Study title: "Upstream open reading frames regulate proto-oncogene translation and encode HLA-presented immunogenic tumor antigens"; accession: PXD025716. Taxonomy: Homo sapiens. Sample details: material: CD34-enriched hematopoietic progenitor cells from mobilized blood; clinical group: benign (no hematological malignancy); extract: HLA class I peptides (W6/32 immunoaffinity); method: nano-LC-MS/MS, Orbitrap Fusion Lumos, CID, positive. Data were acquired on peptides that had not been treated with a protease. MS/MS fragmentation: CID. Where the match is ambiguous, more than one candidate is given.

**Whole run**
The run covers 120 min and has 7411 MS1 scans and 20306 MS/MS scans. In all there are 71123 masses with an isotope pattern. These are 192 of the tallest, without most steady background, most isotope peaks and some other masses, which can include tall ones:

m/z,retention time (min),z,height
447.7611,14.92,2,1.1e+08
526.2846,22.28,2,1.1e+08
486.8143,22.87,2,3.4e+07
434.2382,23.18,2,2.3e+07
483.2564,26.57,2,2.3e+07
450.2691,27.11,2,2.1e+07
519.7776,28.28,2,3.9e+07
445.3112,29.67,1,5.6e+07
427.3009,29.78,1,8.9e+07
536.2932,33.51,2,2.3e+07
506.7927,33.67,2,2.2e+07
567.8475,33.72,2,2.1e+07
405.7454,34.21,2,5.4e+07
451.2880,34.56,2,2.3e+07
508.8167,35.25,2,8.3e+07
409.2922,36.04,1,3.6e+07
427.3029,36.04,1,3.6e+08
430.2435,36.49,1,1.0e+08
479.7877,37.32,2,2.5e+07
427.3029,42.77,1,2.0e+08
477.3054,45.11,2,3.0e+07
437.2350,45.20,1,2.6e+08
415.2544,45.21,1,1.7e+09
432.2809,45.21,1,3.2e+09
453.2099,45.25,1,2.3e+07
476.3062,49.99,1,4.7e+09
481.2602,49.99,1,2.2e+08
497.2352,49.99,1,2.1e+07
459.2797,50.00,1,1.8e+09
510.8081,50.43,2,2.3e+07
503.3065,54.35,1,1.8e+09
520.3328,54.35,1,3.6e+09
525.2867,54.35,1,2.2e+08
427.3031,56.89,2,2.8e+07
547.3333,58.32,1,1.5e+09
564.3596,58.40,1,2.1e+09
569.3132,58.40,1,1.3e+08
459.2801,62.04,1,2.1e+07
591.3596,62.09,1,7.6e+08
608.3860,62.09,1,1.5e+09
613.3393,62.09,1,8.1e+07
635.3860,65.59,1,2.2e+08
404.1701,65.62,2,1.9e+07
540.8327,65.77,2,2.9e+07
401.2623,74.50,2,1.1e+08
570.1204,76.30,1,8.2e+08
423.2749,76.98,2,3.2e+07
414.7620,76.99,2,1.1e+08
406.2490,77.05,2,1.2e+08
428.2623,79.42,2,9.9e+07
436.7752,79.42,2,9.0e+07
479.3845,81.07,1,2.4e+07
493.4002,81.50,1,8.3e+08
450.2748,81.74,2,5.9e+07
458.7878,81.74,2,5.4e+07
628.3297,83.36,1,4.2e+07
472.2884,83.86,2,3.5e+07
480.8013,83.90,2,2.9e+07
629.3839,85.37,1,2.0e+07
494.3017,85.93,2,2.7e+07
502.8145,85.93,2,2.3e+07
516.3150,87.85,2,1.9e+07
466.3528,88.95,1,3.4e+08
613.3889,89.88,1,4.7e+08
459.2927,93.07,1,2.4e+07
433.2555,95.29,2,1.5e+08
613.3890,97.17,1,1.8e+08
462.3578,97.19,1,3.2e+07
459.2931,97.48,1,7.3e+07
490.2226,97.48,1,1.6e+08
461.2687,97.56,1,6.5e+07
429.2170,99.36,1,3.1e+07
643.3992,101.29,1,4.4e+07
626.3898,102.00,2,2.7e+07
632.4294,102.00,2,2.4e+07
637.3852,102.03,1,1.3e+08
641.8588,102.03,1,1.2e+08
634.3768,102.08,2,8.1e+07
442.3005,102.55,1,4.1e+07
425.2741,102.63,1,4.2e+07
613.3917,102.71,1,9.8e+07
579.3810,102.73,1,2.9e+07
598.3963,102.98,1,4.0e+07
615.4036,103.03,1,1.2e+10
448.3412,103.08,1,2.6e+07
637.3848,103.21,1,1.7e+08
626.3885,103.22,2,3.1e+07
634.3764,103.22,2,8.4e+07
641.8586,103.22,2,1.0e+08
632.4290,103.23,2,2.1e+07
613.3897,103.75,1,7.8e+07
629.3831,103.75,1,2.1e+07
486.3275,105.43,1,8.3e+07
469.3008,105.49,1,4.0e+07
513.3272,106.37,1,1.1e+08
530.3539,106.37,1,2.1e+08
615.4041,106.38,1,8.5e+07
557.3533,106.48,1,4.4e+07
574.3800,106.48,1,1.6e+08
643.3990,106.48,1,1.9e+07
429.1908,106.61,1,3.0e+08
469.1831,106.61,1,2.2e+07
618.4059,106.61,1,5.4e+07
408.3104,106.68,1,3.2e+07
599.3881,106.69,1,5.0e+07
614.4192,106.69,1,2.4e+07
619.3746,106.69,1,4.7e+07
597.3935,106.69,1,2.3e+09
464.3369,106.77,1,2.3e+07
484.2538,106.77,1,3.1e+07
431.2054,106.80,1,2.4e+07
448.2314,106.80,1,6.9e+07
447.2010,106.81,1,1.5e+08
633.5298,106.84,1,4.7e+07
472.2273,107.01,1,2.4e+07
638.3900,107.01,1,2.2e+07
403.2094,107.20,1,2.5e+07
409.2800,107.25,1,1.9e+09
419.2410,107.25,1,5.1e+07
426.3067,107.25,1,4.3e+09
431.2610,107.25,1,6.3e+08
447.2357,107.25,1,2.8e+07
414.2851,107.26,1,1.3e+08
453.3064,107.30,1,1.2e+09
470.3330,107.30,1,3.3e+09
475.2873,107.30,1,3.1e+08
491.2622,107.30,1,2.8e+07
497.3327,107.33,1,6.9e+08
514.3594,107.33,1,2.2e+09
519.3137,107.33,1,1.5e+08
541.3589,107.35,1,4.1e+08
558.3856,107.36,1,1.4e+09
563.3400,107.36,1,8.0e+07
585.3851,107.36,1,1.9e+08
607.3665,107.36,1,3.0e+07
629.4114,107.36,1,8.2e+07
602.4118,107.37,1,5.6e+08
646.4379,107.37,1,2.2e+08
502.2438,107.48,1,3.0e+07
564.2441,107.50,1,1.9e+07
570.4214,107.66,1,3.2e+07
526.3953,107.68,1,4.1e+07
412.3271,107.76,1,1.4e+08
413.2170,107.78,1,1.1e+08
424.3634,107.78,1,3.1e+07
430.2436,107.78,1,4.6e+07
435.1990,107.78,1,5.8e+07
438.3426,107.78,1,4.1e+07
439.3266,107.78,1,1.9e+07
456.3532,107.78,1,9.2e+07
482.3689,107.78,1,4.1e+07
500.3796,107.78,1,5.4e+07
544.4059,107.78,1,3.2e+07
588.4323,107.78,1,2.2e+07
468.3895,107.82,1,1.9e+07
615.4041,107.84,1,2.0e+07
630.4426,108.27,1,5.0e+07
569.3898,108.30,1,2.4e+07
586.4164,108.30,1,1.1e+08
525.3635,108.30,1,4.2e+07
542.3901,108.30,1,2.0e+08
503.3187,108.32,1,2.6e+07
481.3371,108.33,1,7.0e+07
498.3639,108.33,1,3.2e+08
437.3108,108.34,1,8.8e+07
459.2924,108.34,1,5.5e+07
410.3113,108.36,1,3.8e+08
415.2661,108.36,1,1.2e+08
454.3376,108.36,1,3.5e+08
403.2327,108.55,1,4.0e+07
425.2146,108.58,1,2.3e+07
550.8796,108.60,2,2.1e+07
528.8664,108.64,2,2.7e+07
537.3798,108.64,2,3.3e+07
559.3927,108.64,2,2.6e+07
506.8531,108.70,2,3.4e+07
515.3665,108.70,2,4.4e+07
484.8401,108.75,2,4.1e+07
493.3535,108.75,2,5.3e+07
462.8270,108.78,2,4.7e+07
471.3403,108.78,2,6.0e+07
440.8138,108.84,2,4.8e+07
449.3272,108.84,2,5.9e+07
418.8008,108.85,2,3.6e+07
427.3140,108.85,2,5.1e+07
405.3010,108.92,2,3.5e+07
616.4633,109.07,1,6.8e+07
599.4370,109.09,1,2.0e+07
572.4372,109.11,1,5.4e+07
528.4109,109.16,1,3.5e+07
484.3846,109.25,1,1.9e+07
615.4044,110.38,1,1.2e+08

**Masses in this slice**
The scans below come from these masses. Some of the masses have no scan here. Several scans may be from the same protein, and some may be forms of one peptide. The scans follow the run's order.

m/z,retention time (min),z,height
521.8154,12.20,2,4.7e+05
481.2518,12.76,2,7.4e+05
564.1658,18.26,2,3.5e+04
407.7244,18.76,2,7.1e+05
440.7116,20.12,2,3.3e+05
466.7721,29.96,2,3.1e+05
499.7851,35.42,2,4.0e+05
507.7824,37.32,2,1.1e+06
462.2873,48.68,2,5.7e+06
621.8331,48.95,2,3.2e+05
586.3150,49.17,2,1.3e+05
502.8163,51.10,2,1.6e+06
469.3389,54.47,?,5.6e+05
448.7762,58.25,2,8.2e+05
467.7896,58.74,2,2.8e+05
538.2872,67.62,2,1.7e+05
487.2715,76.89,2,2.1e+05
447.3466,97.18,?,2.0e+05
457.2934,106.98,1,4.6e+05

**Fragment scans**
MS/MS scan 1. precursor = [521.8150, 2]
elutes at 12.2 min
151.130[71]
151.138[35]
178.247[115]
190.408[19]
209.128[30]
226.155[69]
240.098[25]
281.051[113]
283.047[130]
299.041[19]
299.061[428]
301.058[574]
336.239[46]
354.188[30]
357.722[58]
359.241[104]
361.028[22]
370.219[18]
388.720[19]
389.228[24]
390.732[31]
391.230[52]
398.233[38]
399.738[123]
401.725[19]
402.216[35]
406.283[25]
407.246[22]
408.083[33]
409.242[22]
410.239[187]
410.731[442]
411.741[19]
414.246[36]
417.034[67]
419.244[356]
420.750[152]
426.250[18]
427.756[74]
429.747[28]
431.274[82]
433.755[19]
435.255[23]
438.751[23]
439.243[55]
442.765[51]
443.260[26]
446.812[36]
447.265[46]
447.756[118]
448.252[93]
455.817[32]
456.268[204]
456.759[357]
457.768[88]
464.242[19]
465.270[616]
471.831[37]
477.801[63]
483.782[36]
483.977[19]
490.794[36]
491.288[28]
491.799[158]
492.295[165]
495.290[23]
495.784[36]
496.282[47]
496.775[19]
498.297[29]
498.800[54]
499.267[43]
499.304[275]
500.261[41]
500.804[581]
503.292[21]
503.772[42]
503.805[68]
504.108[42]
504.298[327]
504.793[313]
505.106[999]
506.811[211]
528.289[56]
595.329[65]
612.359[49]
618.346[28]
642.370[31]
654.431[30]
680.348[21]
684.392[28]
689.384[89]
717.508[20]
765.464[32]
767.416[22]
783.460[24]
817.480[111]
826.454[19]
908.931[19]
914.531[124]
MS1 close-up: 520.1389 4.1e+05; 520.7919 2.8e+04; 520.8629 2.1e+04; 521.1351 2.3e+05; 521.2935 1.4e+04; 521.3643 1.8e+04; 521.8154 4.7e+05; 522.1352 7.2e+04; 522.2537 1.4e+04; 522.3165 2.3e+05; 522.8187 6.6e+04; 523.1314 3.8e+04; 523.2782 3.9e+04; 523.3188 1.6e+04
Matches: {"KPKATKEQL": "90%"}
Assignments: 618.346 is y5, 689.384 is y6, 817.480 is y7, 409.242 is y7++, 914.531 is y8, 457.768 is y8++, 226.155 is b2, 654.431 is b6, 456.268 is b8++, 209.128 is b2-NH3, 336.239 is b3-H2O, 765.464 is b7-H2O, 447.265 is b8-H2O++, 447.756 is b8-NH3++

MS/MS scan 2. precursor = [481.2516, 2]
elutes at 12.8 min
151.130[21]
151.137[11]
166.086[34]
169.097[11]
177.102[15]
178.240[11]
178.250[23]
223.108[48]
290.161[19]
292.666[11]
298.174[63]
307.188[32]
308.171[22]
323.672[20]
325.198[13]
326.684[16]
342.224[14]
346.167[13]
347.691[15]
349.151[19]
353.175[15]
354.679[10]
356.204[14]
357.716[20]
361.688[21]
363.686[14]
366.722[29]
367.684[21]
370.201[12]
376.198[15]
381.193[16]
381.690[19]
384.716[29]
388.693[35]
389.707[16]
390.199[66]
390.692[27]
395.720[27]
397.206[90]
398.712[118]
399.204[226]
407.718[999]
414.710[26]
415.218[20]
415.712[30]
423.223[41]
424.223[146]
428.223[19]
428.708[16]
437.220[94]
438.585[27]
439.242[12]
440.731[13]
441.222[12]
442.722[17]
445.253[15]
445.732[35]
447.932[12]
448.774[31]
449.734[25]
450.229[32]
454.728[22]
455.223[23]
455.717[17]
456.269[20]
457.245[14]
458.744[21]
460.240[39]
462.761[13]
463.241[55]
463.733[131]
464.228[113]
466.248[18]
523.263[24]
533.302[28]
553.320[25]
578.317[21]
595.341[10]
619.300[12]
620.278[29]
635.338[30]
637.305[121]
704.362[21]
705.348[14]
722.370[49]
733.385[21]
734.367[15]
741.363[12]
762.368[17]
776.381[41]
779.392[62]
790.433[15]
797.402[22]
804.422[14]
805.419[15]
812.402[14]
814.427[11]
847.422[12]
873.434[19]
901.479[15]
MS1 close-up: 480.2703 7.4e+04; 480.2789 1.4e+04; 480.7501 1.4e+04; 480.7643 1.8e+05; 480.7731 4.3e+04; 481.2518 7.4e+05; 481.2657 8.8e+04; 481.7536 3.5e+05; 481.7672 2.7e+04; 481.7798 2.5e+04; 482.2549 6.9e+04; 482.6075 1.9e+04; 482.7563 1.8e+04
Matches: {"APRNRGSGF": "99%"}
Assignments: 166.086 is y1, 223.108 is y2, 523.263 is y5, 637.305 is y6, 397.206 is y7++, 445.732 is y8++, 169.097 is b2, 325.198 is b3, 439.242 is b4, 595.341 is b5, 298.174 is b5++, 326.684 is b6++, 370.201 is b7++, 398.712 is b8++, 349.151 is y4-H2O, 619.300 is y6-H2O, 620.278 is y6-NH3, 776.381 is y7-NH3, 388.693 is y7-NH3++, 873.434 is y8-NH3, 437.220 is y8-NH3++, 307.188 is b3-H2O, 308.171 is b3-NH3, 578.317 is b5-NH3, 635.338 is b6-NH3, 722.370 is b7-NH3, 361.688 is b7-NH3++, 779.392 is b8-NH3, 389.707 is b8-H2O++, 390.199 is b8-NH3++

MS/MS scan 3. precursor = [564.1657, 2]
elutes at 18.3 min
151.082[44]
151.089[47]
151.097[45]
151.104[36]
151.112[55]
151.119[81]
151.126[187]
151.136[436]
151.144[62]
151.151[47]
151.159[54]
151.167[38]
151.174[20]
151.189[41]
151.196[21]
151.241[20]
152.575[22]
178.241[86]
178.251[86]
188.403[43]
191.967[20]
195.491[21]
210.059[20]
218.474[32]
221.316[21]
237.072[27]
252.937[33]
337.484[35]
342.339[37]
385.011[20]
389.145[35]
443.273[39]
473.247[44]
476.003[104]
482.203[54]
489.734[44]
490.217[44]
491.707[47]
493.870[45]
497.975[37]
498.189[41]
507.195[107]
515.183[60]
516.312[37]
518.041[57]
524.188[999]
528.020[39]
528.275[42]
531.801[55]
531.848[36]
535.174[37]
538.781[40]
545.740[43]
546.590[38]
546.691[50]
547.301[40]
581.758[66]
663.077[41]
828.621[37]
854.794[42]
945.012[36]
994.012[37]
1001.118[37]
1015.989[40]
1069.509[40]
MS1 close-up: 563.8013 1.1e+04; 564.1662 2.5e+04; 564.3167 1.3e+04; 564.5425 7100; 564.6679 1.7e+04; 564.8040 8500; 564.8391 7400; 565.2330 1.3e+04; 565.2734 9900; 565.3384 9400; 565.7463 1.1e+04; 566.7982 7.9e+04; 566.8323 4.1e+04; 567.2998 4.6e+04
Matches: unidentified

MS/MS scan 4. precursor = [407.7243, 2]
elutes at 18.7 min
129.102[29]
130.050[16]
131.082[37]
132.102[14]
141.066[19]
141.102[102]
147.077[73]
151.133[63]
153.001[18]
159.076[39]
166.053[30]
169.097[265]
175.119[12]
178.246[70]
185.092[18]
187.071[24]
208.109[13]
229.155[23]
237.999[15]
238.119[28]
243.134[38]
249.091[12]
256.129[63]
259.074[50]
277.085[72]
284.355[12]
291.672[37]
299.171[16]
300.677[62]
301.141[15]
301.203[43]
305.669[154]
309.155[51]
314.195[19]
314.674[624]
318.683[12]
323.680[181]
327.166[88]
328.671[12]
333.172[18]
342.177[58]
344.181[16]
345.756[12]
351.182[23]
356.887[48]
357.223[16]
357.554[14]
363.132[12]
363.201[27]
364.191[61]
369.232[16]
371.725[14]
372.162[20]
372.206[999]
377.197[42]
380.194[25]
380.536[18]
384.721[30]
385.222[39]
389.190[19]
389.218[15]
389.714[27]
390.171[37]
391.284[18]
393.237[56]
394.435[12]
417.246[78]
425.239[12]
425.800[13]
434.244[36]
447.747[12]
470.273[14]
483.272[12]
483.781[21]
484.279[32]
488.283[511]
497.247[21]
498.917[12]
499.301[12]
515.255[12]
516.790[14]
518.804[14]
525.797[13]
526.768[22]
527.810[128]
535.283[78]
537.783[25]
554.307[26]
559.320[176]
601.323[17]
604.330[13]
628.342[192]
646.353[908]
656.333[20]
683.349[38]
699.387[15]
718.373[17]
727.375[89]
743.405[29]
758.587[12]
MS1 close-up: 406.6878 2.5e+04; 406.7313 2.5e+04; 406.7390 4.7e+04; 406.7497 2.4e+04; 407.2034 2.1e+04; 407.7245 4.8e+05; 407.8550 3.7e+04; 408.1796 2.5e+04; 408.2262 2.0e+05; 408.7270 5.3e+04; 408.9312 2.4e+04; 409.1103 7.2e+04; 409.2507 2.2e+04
Matches: {"APSAAREL": "99%"}
Assignments: 132.102 is y1, 417.246 is y3, 488.283 is y4, 559.320 is y5, 646.353 is y6, 323.680 is y6++, 743.405 is y7, 372.206 is y7++, 169.097 is b2, 256.129 is b3, 327.166 is b4, 554.307 is b6, 683.349 is b7, 342.177 is b7++, 243.134 is y2-H2O, 470.273 is y4-H2O, 628.342 is y6-H2O, 314.674 is y6-H2O++, 363.201 is y7-H2O++, 238.119 is b3-H2O, 309.155 is b4-H2O, 380.194 is b5-H2O, 333.172 is b7-H2O++, 141.102 is a2, 299.171 is a4, 131.082 is int SA-CO, 141.066 is int SA-H2O, 159.076 is int SA, 185.092 is int PS

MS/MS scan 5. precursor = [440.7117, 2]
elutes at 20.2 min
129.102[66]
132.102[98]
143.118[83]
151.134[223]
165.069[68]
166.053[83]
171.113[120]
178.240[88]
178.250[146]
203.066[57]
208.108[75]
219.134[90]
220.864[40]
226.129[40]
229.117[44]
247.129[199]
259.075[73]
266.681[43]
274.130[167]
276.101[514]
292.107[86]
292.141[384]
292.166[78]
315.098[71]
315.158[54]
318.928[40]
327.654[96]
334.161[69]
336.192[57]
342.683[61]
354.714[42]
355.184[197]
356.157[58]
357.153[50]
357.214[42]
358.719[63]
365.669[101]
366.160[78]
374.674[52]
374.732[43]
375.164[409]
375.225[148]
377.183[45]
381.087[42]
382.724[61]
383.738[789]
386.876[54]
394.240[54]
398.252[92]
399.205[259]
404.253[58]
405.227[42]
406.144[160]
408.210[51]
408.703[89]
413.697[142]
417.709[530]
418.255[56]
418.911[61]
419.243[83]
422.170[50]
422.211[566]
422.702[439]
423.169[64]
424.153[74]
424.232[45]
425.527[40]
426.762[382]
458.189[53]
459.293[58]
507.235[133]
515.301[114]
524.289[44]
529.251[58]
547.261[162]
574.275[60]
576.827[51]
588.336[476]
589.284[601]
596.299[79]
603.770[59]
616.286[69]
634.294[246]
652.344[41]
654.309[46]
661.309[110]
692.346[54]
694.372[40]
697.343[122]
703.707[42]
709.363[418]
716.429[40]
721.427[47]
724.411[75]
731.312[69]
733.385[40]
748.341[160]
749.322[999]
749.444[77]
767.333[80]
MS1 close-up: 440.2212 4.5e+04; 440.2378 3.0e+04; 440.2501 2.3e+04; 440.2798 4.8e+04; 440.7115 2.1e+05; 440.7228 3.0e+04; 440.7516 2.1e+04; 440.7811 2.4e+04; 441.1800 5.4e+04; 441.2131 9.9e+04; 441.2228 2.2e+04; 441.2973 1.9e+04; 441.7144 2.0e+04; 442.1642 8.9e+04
Matches: {"GPHPGTSDL": "99%"}
Assignments: 132.102 is y1, 247.129 is y2, 334.161 is y3, 589.284 is y6, 292.141 is b3, 547.261 is b6, 634.294 is b7, 749.322 is b8, 375.164 is b8++, 229.117 is y2-H2O, 529.251 is b6-H2O, 616.286 is b7-H2O, 731.312 is b8-H2O, 366.160 is b8-H2O++, 458.189 is int PGTSD

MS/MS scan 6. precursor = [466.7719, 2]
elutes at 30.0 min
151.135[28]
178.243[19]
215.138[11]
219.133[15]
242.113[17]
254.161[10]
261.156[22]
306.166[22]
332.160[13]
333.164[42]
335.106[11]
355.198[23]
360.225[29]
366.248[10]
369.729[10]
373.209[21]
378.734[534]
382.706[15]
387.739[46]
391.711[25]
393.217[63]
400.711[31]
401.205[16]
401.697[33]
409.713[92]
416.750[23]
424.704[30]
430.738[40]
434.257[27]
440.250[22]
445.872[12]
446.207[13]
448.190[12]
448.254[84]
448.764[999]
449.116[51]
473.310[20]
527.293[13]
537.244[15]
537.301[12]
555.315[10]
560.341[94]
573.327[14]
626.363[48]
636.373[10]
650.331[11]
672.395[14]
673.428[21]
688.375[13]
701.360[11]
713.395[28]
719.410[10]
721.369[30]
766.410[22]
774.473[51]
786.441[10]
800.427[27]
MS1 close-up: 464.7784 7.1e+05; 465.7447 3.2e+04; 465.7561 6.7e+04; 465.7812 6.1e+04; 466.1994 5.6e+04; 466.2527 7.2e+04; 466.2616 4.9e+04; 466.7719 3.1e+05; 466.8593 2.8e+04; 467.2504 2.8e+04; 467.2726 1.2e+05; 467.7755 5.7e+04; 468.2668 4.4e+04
Matches: {"ASTLSLVNK": "99%"}
Assignments: 261.156 is y2, 360.225 is y3, 473.310 is y4, 560.341 is y5, 673.428 is y6, 774.473 is y7, 387.739 is y7++, 373.209 is b4, 573.327 is b6, 672.395 is b7, 786.441 is b8, 378.734 is y7-H2O++, 242.113 is b3-H2O, 355.198 is b4-H2O, 555.315 is b6-H2O

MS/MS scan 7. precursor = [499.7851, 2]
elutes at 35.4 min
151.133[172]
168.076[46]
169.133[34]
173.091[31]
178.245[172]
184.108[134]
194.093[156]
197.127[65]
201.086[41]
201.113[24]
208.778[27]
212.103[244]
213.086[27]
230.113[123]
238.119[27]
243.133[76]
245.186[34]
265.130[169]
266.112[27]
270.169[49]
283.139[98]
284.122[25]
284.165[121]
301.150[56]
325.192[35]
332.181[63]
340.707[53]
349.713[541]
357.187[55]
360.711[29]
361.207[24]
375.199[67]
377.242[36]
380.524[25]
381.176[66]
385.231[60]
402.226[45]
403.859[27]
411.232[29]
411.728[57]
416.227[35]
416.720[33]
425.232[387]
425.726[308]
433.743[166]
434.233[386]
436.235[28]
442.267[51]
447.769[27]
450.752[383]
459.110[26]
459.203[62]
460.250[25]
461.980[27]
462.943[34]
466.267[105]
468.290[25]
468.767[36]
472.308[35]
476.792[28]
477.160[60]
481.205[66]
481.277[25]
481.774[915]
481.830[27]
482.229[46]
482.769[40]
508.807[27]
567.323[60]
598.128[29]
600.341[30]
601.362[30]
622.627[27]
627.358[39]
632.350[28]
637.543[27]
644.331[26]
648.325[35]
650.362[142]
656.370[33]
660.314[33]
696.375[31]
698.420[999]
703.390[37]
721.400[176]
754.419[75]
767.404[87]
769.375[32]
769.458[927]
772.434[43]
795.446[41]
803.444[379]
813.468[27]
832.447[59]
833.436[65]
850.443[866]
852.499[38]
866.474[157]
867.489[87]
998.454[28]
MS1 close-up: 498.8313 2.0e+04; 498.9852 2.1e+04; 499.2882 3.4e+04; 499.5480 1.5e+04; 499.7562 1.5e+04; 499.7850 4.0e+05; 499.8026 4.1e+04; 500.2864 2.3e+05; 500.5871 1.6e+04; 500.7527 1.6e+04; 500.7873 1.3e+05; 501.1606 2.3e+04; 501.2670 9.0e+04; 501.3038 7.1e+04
Matches: {"QTAPLRAEL": "98%"}
Assignments: 332.181 is y3, 601.362 is y5, 698.420 is y6, 349.713 is y6++, 769.458 is y7, 385.231 is y7++, 230.113 is b2, 301.150 is b3, 434.233 is b8++, 243.133 is y2-H2O, 340.707 is y6-H2O++, 852.499 is y8-H2O, 212.103 is b2-H2O, 213.086 is b2-NH3, 283.139 is b3-H2O, 284.122 is b3-NH3, 381.176 is b4-NH3, 650.362 is b6-NH3, 325.192 is b6-H2O++, 721.400 is b7-NH3, 360.711 is b7-H2O++, 361.207 is b7-NH3++, 850.443 is b8-NH3, 425.232 is b8-H2O++, 425.726 is b8-NH3++, 173.091 is int TA, 201.086 is int AE, 357.187 is int RAE, 567.323 is int PLRAE

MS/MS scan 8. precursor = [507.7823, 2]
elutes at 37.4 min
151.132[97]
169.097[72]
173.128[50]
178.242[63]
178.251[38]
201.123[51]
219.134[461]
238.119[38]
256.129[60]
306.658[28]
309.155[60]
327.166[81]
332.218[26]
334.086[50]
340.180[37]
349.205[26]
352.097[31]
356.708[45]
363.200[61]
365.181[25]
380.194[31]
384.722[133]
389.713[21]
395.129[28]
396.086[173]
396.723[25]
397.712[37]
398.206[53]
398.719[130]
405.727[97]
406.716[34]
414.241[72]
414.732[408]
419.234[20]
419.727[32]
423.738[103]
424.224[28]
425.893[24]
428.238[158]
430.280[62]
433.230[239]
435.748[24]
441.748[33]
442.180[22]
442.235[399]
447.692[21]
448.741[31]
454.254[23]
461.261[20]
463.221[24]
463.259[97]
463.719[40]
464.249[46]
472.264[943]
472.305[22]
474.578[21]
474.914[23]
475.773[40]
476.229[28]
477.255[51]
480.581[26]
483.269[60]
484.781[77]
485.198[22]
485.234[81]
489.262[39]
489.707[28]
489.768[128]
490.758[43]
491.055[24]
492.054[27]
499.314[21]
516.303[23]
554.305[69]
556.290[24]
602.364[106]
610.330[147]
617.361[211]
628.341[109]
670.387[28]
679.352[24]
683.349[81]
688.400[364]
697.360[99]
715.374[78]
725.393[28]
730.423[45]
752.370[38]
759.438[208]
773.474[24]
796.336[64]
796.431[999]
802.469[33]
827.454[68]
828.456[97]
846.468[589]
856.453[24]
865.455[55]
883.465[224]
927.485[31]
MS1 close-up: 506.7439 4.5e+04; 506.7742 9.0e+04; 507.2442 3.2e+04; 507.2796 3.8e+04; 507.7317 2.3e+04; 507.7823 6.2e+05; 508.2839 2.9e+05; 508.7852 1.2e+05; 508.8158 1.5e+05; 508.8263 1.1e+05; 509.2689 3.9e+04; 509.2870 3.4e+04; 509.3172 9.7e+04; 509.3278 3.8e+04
Against scan 4, this peptide measures about 200.12 Da heavier. The peaks in common include that scan's b2, b3, b4, b6 and b7. Shifted by that mass, divided by the ion's charge: scan 4's b7++ to 442.235 (b9++ here), y1 to 332.218 (y3 here), y3 to 617.361 (y5 here), y4 to 688.400 (y6 here), y5 to 759.438 (y7 here).
Matches: {"APSAARELSL": "99%"}
Assignments: 219.134 is y2, 332.218 is y3, 461.261 is y4, 617.361 is y5, 688.400 is y6, 759.438 is y7, 846.468 is y8, 423.738 is y8++, 472.264 is y9++, 169.097 is b2, 256.129 is b3, 327.166 is b4, 398.206 is b5, 554.305 is b6, 683.349 is b7, 796.431 is b8, 398.719 is b8++, 883.465 is b9, 442.235 is b9++, 201.123 is y2-H2O, 670.387 is y6-H2O, 828.456 is y8-H2O, 414.732 is y8-H2O++, 463.259 is y9-H2O++, 238.119 is b3-H2O, 309.155 is b4-H2O, 380.194 is b5-H2O, 389.713 is b8-H2O++, 865.455 is b9-H2O, 433.230 is b9-H2O++, 483.269 is int PSAAR

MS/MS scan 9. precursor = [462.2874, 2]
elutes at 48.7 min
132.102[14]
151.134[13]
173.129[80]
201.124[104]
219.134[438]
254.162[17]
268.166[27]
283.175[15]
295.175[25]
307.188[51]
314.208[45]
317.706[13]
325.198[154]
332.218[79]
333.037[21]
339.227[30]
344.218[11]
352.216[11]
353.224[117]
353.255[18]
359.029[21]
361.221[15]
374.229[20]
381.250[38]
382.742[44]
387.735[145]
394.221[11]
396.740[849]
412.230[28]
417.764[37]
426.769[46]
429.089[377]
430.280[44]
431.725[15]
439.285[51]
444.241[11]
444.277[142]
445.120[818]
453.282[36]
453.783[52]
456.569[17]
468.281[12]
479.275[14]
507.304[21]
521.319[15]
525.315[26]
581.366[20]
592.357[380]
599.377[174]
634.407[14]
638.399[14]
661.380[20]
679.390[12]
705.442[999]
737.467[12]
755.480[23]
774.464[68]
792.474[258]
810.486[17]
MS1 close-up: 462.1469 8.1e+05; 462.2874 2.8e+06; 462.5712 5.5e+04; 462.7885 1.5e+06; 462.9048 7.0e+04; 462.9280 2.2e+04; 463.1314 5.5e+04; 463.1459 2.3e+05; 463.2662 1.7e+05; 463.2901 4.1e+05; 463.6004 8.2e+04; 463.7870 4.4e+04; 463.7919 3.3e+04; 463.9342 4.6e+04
Matches: {"APRPGLLSL": "99%"}
Assignments: 132.102 is y1, 219.134 is y2, 332.218 is y3, 599.377 is y6, 755.480 is y7, 426.769 is y8++, 325.198 is b3, 479.275 is b5, 592.357 is b6, 705.442 is b7, 353.224 is b7++, 792.474 is b8, 396.740 is b8++, 201.124 is y2-H2O, 314.208 is y3-H2O, 581.366 is y6-H2O, 737.467 is y7-H2O, 417.764 is y8-H2O++, 307.188 is b3-H2O, 344.218 is b7-H2O++, 774.464 is b8-H2O, 387.735 is b8-H2O++, 453.282 is precursor-H2O++, 254.162 is int PR, 268.166 is int PGL, 381.250 is int PGLL, 468.281 is int PGLLS, 521.319 is int PRPGL, 634.407 is int PRPGLL

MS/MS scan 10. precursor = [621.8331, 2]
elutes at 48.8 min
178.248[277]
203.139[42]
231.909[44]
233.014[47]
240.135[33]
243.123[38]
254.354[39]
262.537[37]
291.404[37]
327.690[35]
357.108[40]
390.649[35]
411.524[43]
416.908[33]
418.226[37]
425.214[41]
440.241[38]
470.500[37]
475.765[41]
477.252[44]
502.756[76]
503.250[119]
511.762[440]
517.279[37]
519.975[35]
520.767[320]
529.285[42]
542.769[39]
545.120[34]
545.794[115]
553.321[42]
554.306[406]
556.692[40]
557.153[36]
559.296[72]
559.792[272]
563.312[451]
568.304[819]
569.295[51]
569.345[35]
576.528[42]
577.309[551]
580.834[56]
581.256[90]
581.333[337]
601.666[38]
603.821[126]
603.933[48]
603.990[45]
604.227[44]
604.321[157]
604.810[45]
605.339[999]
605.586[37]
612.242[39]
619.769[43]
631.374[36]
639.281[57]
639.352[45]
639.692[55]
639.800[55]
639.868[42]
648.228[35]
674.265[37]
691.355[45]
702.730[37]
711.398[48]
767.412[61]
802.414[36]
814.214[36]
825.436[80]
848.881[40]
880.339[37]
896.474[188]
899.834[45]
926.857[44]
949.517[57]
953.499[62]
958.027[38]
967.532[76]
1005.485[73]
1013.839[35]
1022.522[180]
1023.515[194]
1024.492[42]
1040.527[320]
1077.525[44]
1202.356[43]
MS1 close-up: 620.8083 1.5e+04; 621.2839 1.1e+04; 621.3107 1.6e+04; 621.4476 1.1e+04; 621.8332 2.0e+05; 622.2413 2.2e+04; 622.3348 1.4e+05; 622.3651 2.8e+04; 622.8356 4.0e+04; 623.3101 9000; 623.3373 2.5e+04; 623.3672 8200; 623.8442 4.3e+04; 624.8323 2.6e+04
Matches: {"WPRIASNAGSIA": "99%"}
Assignments: 203.139 is y2, 418.226 is y5, 440.241 is b3, 553.321 is b4, 711.398 is b6, 825.436 is b7, 896.474 is b8, 953.499 is b9, 477.252 is b9++, 1040.527 is b10, 520.767 is b10++, 577.309 is b11++, 1022.522 is b10-H2O, 511.762 is b10-H2O++, 568.304 is b11-H2O++

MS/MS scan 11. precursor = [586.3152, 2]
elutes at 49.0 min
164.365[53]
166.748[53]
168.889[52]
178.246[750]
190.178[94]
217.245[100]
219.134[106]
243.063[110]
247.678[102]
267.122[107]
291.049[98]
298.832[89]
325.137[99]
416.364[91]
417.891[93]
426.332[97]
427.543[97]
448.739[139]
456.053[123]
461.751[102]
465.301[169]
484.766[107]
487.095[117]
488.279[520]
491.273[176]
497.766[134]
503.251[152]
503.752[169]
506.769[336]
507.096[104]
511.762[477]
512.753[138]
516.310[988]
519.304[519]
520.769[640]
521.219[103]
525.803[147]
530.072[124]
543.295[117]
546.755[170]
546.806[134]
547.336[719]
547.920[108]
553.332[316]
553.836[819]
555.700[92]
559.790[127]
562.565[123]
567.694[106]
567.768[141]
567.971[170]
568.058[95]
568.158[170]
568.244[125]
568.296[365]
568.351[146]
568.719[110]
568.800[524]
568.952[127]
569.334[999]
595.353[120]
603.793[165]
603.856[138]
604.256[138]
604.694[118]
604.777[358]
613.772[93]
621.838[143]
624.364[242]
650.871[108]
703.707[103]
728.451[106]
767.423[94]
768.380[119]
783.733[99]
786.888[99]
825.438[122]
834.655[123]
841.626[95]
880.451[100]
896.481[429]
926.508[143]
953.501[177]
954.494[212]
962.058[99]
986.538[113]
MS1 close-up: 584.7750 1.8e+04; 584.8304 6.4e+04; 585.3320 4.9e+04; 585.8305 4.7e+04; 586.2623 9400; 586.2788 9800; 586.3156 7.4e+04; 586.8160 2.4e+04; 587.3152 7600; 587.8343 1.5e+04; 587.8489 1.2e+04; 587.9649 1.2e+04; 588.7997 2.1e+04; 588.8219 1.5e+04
Compared with scan 10, the neutral mass is about 71.04 Da lighter. The peaks in common include that scan's b4, b7, b8, b9 and b10++.
Matches: {"WPRIASNAGSI": "98%"}
Assignments: 219.134 is y2, 553.332 is b4, 624.364 is b5, 825.438 is b7, 896.481 is b8, 448.739 is b8++, 953.501 is b9, 520.769 is b10++, 484.766 is y10-NH3++, 511.762 is b10-H2O++

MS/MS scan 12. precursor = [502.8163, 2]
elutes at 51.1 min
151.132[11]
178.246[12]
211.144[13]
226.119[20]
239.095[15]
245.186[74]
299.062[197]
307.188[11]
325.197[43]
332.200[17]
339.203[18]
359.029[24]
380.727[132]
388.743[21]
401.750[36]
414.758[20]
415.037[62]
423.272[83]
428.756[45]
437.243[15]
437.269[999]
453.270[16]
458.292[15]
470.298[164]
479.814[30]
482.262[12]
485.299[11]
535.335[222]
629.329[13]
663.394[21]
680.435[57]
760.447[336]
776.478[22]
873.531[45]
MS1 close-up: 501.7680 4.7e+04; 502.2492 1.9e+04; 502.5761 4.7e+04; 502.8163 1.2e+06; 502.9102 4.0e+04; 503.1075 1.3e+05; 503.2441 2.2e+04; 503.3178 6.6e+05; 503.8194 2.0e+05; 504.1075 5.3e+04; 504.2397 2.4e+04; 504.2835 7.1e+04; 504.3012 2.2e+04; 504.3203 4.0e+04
Matches: {"APRPLPQLL": "99%"}
Assignments: 245.186 is y2, 470.298 is y4, 680.435 is y6, 325.197 is b3, 535.335 is b5, 760.447 is b7, 380.727 is b7++, 873.531 is b8, 437.269 is b8++, 453.270 is y4-NH3, 307.188 is b3-H2O, 428.756 is b8-NH3++, 211.144 is int PL, 226.119 is int PQ, 339.203 is int LPQ

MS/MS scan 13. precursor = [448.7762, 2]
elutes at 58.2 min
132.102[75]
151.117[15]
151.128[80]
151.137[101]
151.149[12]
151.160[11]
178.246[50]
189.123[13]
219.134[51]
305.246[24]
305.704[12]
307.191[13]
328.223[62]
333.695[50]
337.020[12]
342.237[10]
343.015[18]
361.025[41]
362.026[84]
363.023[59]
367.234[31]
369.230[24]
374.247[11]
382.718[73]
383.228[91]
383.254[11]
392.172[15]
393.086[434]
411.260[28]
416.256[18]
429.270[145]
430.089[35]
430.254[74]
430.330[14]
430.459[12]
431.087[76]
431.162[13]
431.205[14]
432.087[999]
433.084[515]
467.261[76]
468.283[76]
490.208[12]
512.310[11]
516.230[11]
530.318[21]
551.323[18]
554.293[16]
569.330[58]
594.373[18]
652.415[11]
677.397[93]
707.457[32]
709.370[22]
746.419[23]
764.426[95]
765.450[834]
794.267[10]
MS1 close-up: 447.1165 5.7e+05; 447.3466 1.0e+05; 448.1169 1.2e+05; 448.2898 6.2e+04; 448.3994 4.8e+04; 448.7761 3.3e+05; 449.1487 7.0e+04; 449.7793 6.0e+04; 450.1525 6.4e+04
Matches: {"VPAVTTPVL": "99%"}
Assignments: 132.102 is y1, 328.223 is y3, 429.270 is y4, 530.318 is y5, 367.234 is b4, 468.283 is b5, 569.330 is b6, 765.450 is b8, 411.260 is y4-H2O, 512.310 is y5-H2O, 551.323 is b6-H2O

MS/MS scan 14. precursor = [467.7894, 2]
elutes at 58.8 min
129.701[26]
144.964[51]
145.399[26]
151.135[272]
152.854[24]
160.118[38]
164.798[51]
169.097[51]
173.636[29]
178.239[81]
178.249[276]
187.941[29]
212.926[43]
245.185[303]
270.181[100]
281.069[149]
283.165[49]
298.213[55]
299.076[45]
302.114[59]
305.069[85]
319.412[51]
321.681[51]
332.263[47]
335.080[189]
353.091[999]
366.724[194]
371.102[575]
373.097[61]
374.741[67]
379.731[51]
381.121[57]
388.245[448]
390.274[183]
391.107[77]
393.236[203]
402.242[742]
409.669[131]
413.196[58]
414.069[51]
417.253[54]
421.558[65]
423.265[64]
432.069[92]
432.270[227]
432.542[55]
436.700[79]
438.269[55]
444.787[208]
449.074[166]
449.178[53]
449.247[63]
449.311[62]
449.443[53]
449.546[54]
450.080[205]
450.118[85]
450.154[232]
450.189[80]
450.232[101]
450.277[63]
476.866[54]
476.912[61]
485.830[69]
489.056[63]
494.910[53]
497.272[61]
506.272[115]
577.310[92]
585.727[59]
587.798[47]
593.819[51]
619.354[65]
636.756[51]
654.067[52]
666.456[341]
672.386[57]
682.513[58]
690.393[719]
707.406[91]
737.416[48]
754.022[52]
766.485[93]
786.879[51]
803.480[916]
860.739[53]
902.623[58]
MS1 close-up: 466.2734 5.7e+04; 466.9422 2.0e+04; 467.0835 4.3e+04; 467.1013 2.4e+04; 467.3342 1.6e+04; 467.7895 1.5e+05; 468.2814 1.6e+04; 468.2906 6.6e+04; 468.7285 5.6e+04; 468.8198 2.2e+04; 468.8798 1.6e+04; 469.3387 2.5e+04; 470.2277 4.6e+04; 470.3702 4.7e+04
Matches: {"APSLHALLL": "80%", "RYSVAIIL": "15%"}
The evidence is split between these peptides.
Assignments (first sequence): 245.185 is y2, 766.485 is y7, 432.270 is y8++, 169.097 is b2, 506.272 is b5, 577.310 is b6, 690.393 is b7, 803.480 is b8, 402.242 is b8++, 374.741 is y7-H2O++, 423.265 is y8-H2O++, 672.386 is b7-H2O, 393.236 is b8-H2O++, 298.213 is int ALL, 619.354 is int PSLHAL

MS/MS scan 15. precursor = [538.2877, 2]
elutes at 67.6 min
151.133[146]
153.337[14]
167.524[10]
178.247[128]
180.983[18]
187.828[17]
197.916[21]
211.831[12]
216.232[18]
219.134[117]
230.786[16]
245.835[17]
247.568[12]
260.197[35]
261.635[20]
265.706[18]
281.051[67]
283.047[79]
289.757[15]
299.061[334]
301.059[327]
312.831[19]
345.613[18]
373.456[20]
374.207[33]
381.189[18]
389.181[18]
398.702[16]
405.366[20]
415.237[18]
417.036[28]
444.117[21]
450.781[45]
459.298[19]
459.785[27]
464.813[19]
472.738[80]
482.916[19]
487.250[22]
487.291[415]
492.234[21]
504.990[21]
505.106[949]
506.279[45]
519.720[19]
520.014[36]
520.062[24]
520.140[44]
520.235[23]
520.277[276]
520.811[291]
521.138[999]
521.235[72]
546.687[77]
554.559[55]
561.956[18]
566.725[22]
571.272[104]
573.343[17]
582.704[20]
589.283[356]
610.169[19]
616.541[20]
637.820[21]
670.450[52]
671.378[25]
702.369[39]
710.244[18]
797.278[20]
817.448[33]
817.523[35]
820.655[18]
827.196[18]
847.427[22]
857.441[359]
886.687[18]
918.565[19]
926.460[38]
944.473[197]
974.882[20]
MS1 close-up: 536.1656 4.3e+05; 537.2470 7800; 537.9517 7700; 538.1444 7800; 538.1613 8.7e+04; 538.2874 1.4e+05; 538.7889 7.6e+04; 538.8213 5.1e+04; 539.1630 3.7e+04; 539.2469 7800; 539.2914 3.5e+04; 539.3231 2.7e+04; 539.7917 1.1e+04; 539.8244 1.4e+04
Matches: {"LPYLPSGESL": "99%"}
Assignments: 219.134 is y2, 492.234 is y5, 589.283 is y6, 702.369 is y7, 374.207 is b3, 487.291 is b4, 671.378 is b6, 857.441 is b8, 944.473 is b9, 571.272 is y6-H2O, 847.427 is y8-H2O, 926.460 is b9-H2O, 459.298 is a4

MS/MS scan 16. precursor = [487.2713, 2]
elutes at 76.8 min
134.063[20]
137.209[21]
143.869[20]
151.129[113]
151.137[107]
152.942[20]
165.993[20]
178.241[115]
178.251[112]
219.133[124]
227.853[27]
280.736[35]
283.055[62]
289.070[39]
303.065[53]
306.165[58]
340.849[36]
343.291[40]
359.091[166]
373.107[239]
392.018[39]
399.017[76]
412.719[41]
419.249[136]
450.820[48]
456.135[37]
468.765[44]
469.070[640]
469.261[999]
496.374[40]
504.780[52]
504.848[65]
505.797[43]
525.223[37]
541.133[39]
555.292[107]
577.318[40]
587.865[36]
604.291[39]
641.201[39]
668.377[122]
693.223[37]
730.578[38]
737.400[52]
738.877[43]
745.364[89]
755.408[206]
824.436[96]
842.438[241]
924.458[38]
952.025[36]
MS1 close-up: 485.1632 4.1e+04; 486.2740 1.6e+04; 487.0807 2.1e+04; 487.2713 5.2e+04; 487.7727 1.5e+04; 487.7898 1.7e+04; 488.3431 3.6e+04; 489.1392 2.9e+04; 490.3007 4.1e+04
Matches: {"LPWGTLSSL": "99%"}
Assignments: 219.133 is y2, 306.165 is y3, 419.249 is y4, 577.318 is y6, 555.292 is b5, 668.377 is b6, 755.408 is b7, 842.438 is b8, 737.400 is b7-H2O, 824.436 is b8-H2O

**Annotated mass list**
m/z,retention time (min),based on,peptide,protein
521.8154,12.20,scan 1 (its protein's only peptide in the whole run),KPKATKEQL,ALB (rests on one peptide)
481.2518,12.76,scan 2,APRNRGSGF,YTHDF2
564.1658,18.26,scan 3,not assigned,-
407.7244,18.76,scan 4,APSAAREL,STN1
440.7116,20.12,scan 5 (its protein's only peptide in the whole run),GPHPGTSDL,PROSER1 (rests on one peptide)
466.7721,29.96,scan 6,ASTLSLVNK,SON
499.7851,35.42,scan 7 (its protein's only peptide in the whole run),QTAPLRAEL,PDCD7 (rests on one peptide)
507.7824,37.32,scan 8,APSAARELSL,STN1
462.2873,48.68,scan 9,APRPGLLSL,WIZ
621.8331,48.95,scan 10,WPRIASNAGSIA,RPL23
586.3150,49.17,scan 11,WPRIASNAGSI,RPL23
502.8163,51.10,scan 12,APRPLPQLL,ARHGAP9
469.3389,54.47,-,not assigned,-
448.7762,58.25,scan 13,VPAVTTPVL,SON
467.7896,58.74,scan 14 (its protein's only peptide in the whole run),APSLHALLL (uncertain),"GIMAP8, if the peptide is right (rests on one peptide)"
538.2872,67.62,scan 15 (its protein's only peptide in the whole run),LPYLPSGESL,ADRM1 (rests on one peptide)
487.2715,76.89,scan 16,LPWGTLSSL,RSBN1L (or a close relative)
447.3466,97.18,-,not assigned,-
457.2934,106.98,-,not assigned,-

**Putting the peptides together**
- Scans 4 and 8: 2 peptides of CST complex subunit STN1 (STN1, Q9H668). These scans cover residues 100-109 of its 368 residues.
- Scans 6 and 13: 2 peptides of Protein SON (SON, P18583). These scans cover residues 1331-1339 and 1617-1625 of its 2426 residues.
- Scans 10 and 11: 2 peptides of Large ribosomal subunit protein uL14 (RPL23, P62829). These scans cover residues 129-140 of its 140 residues.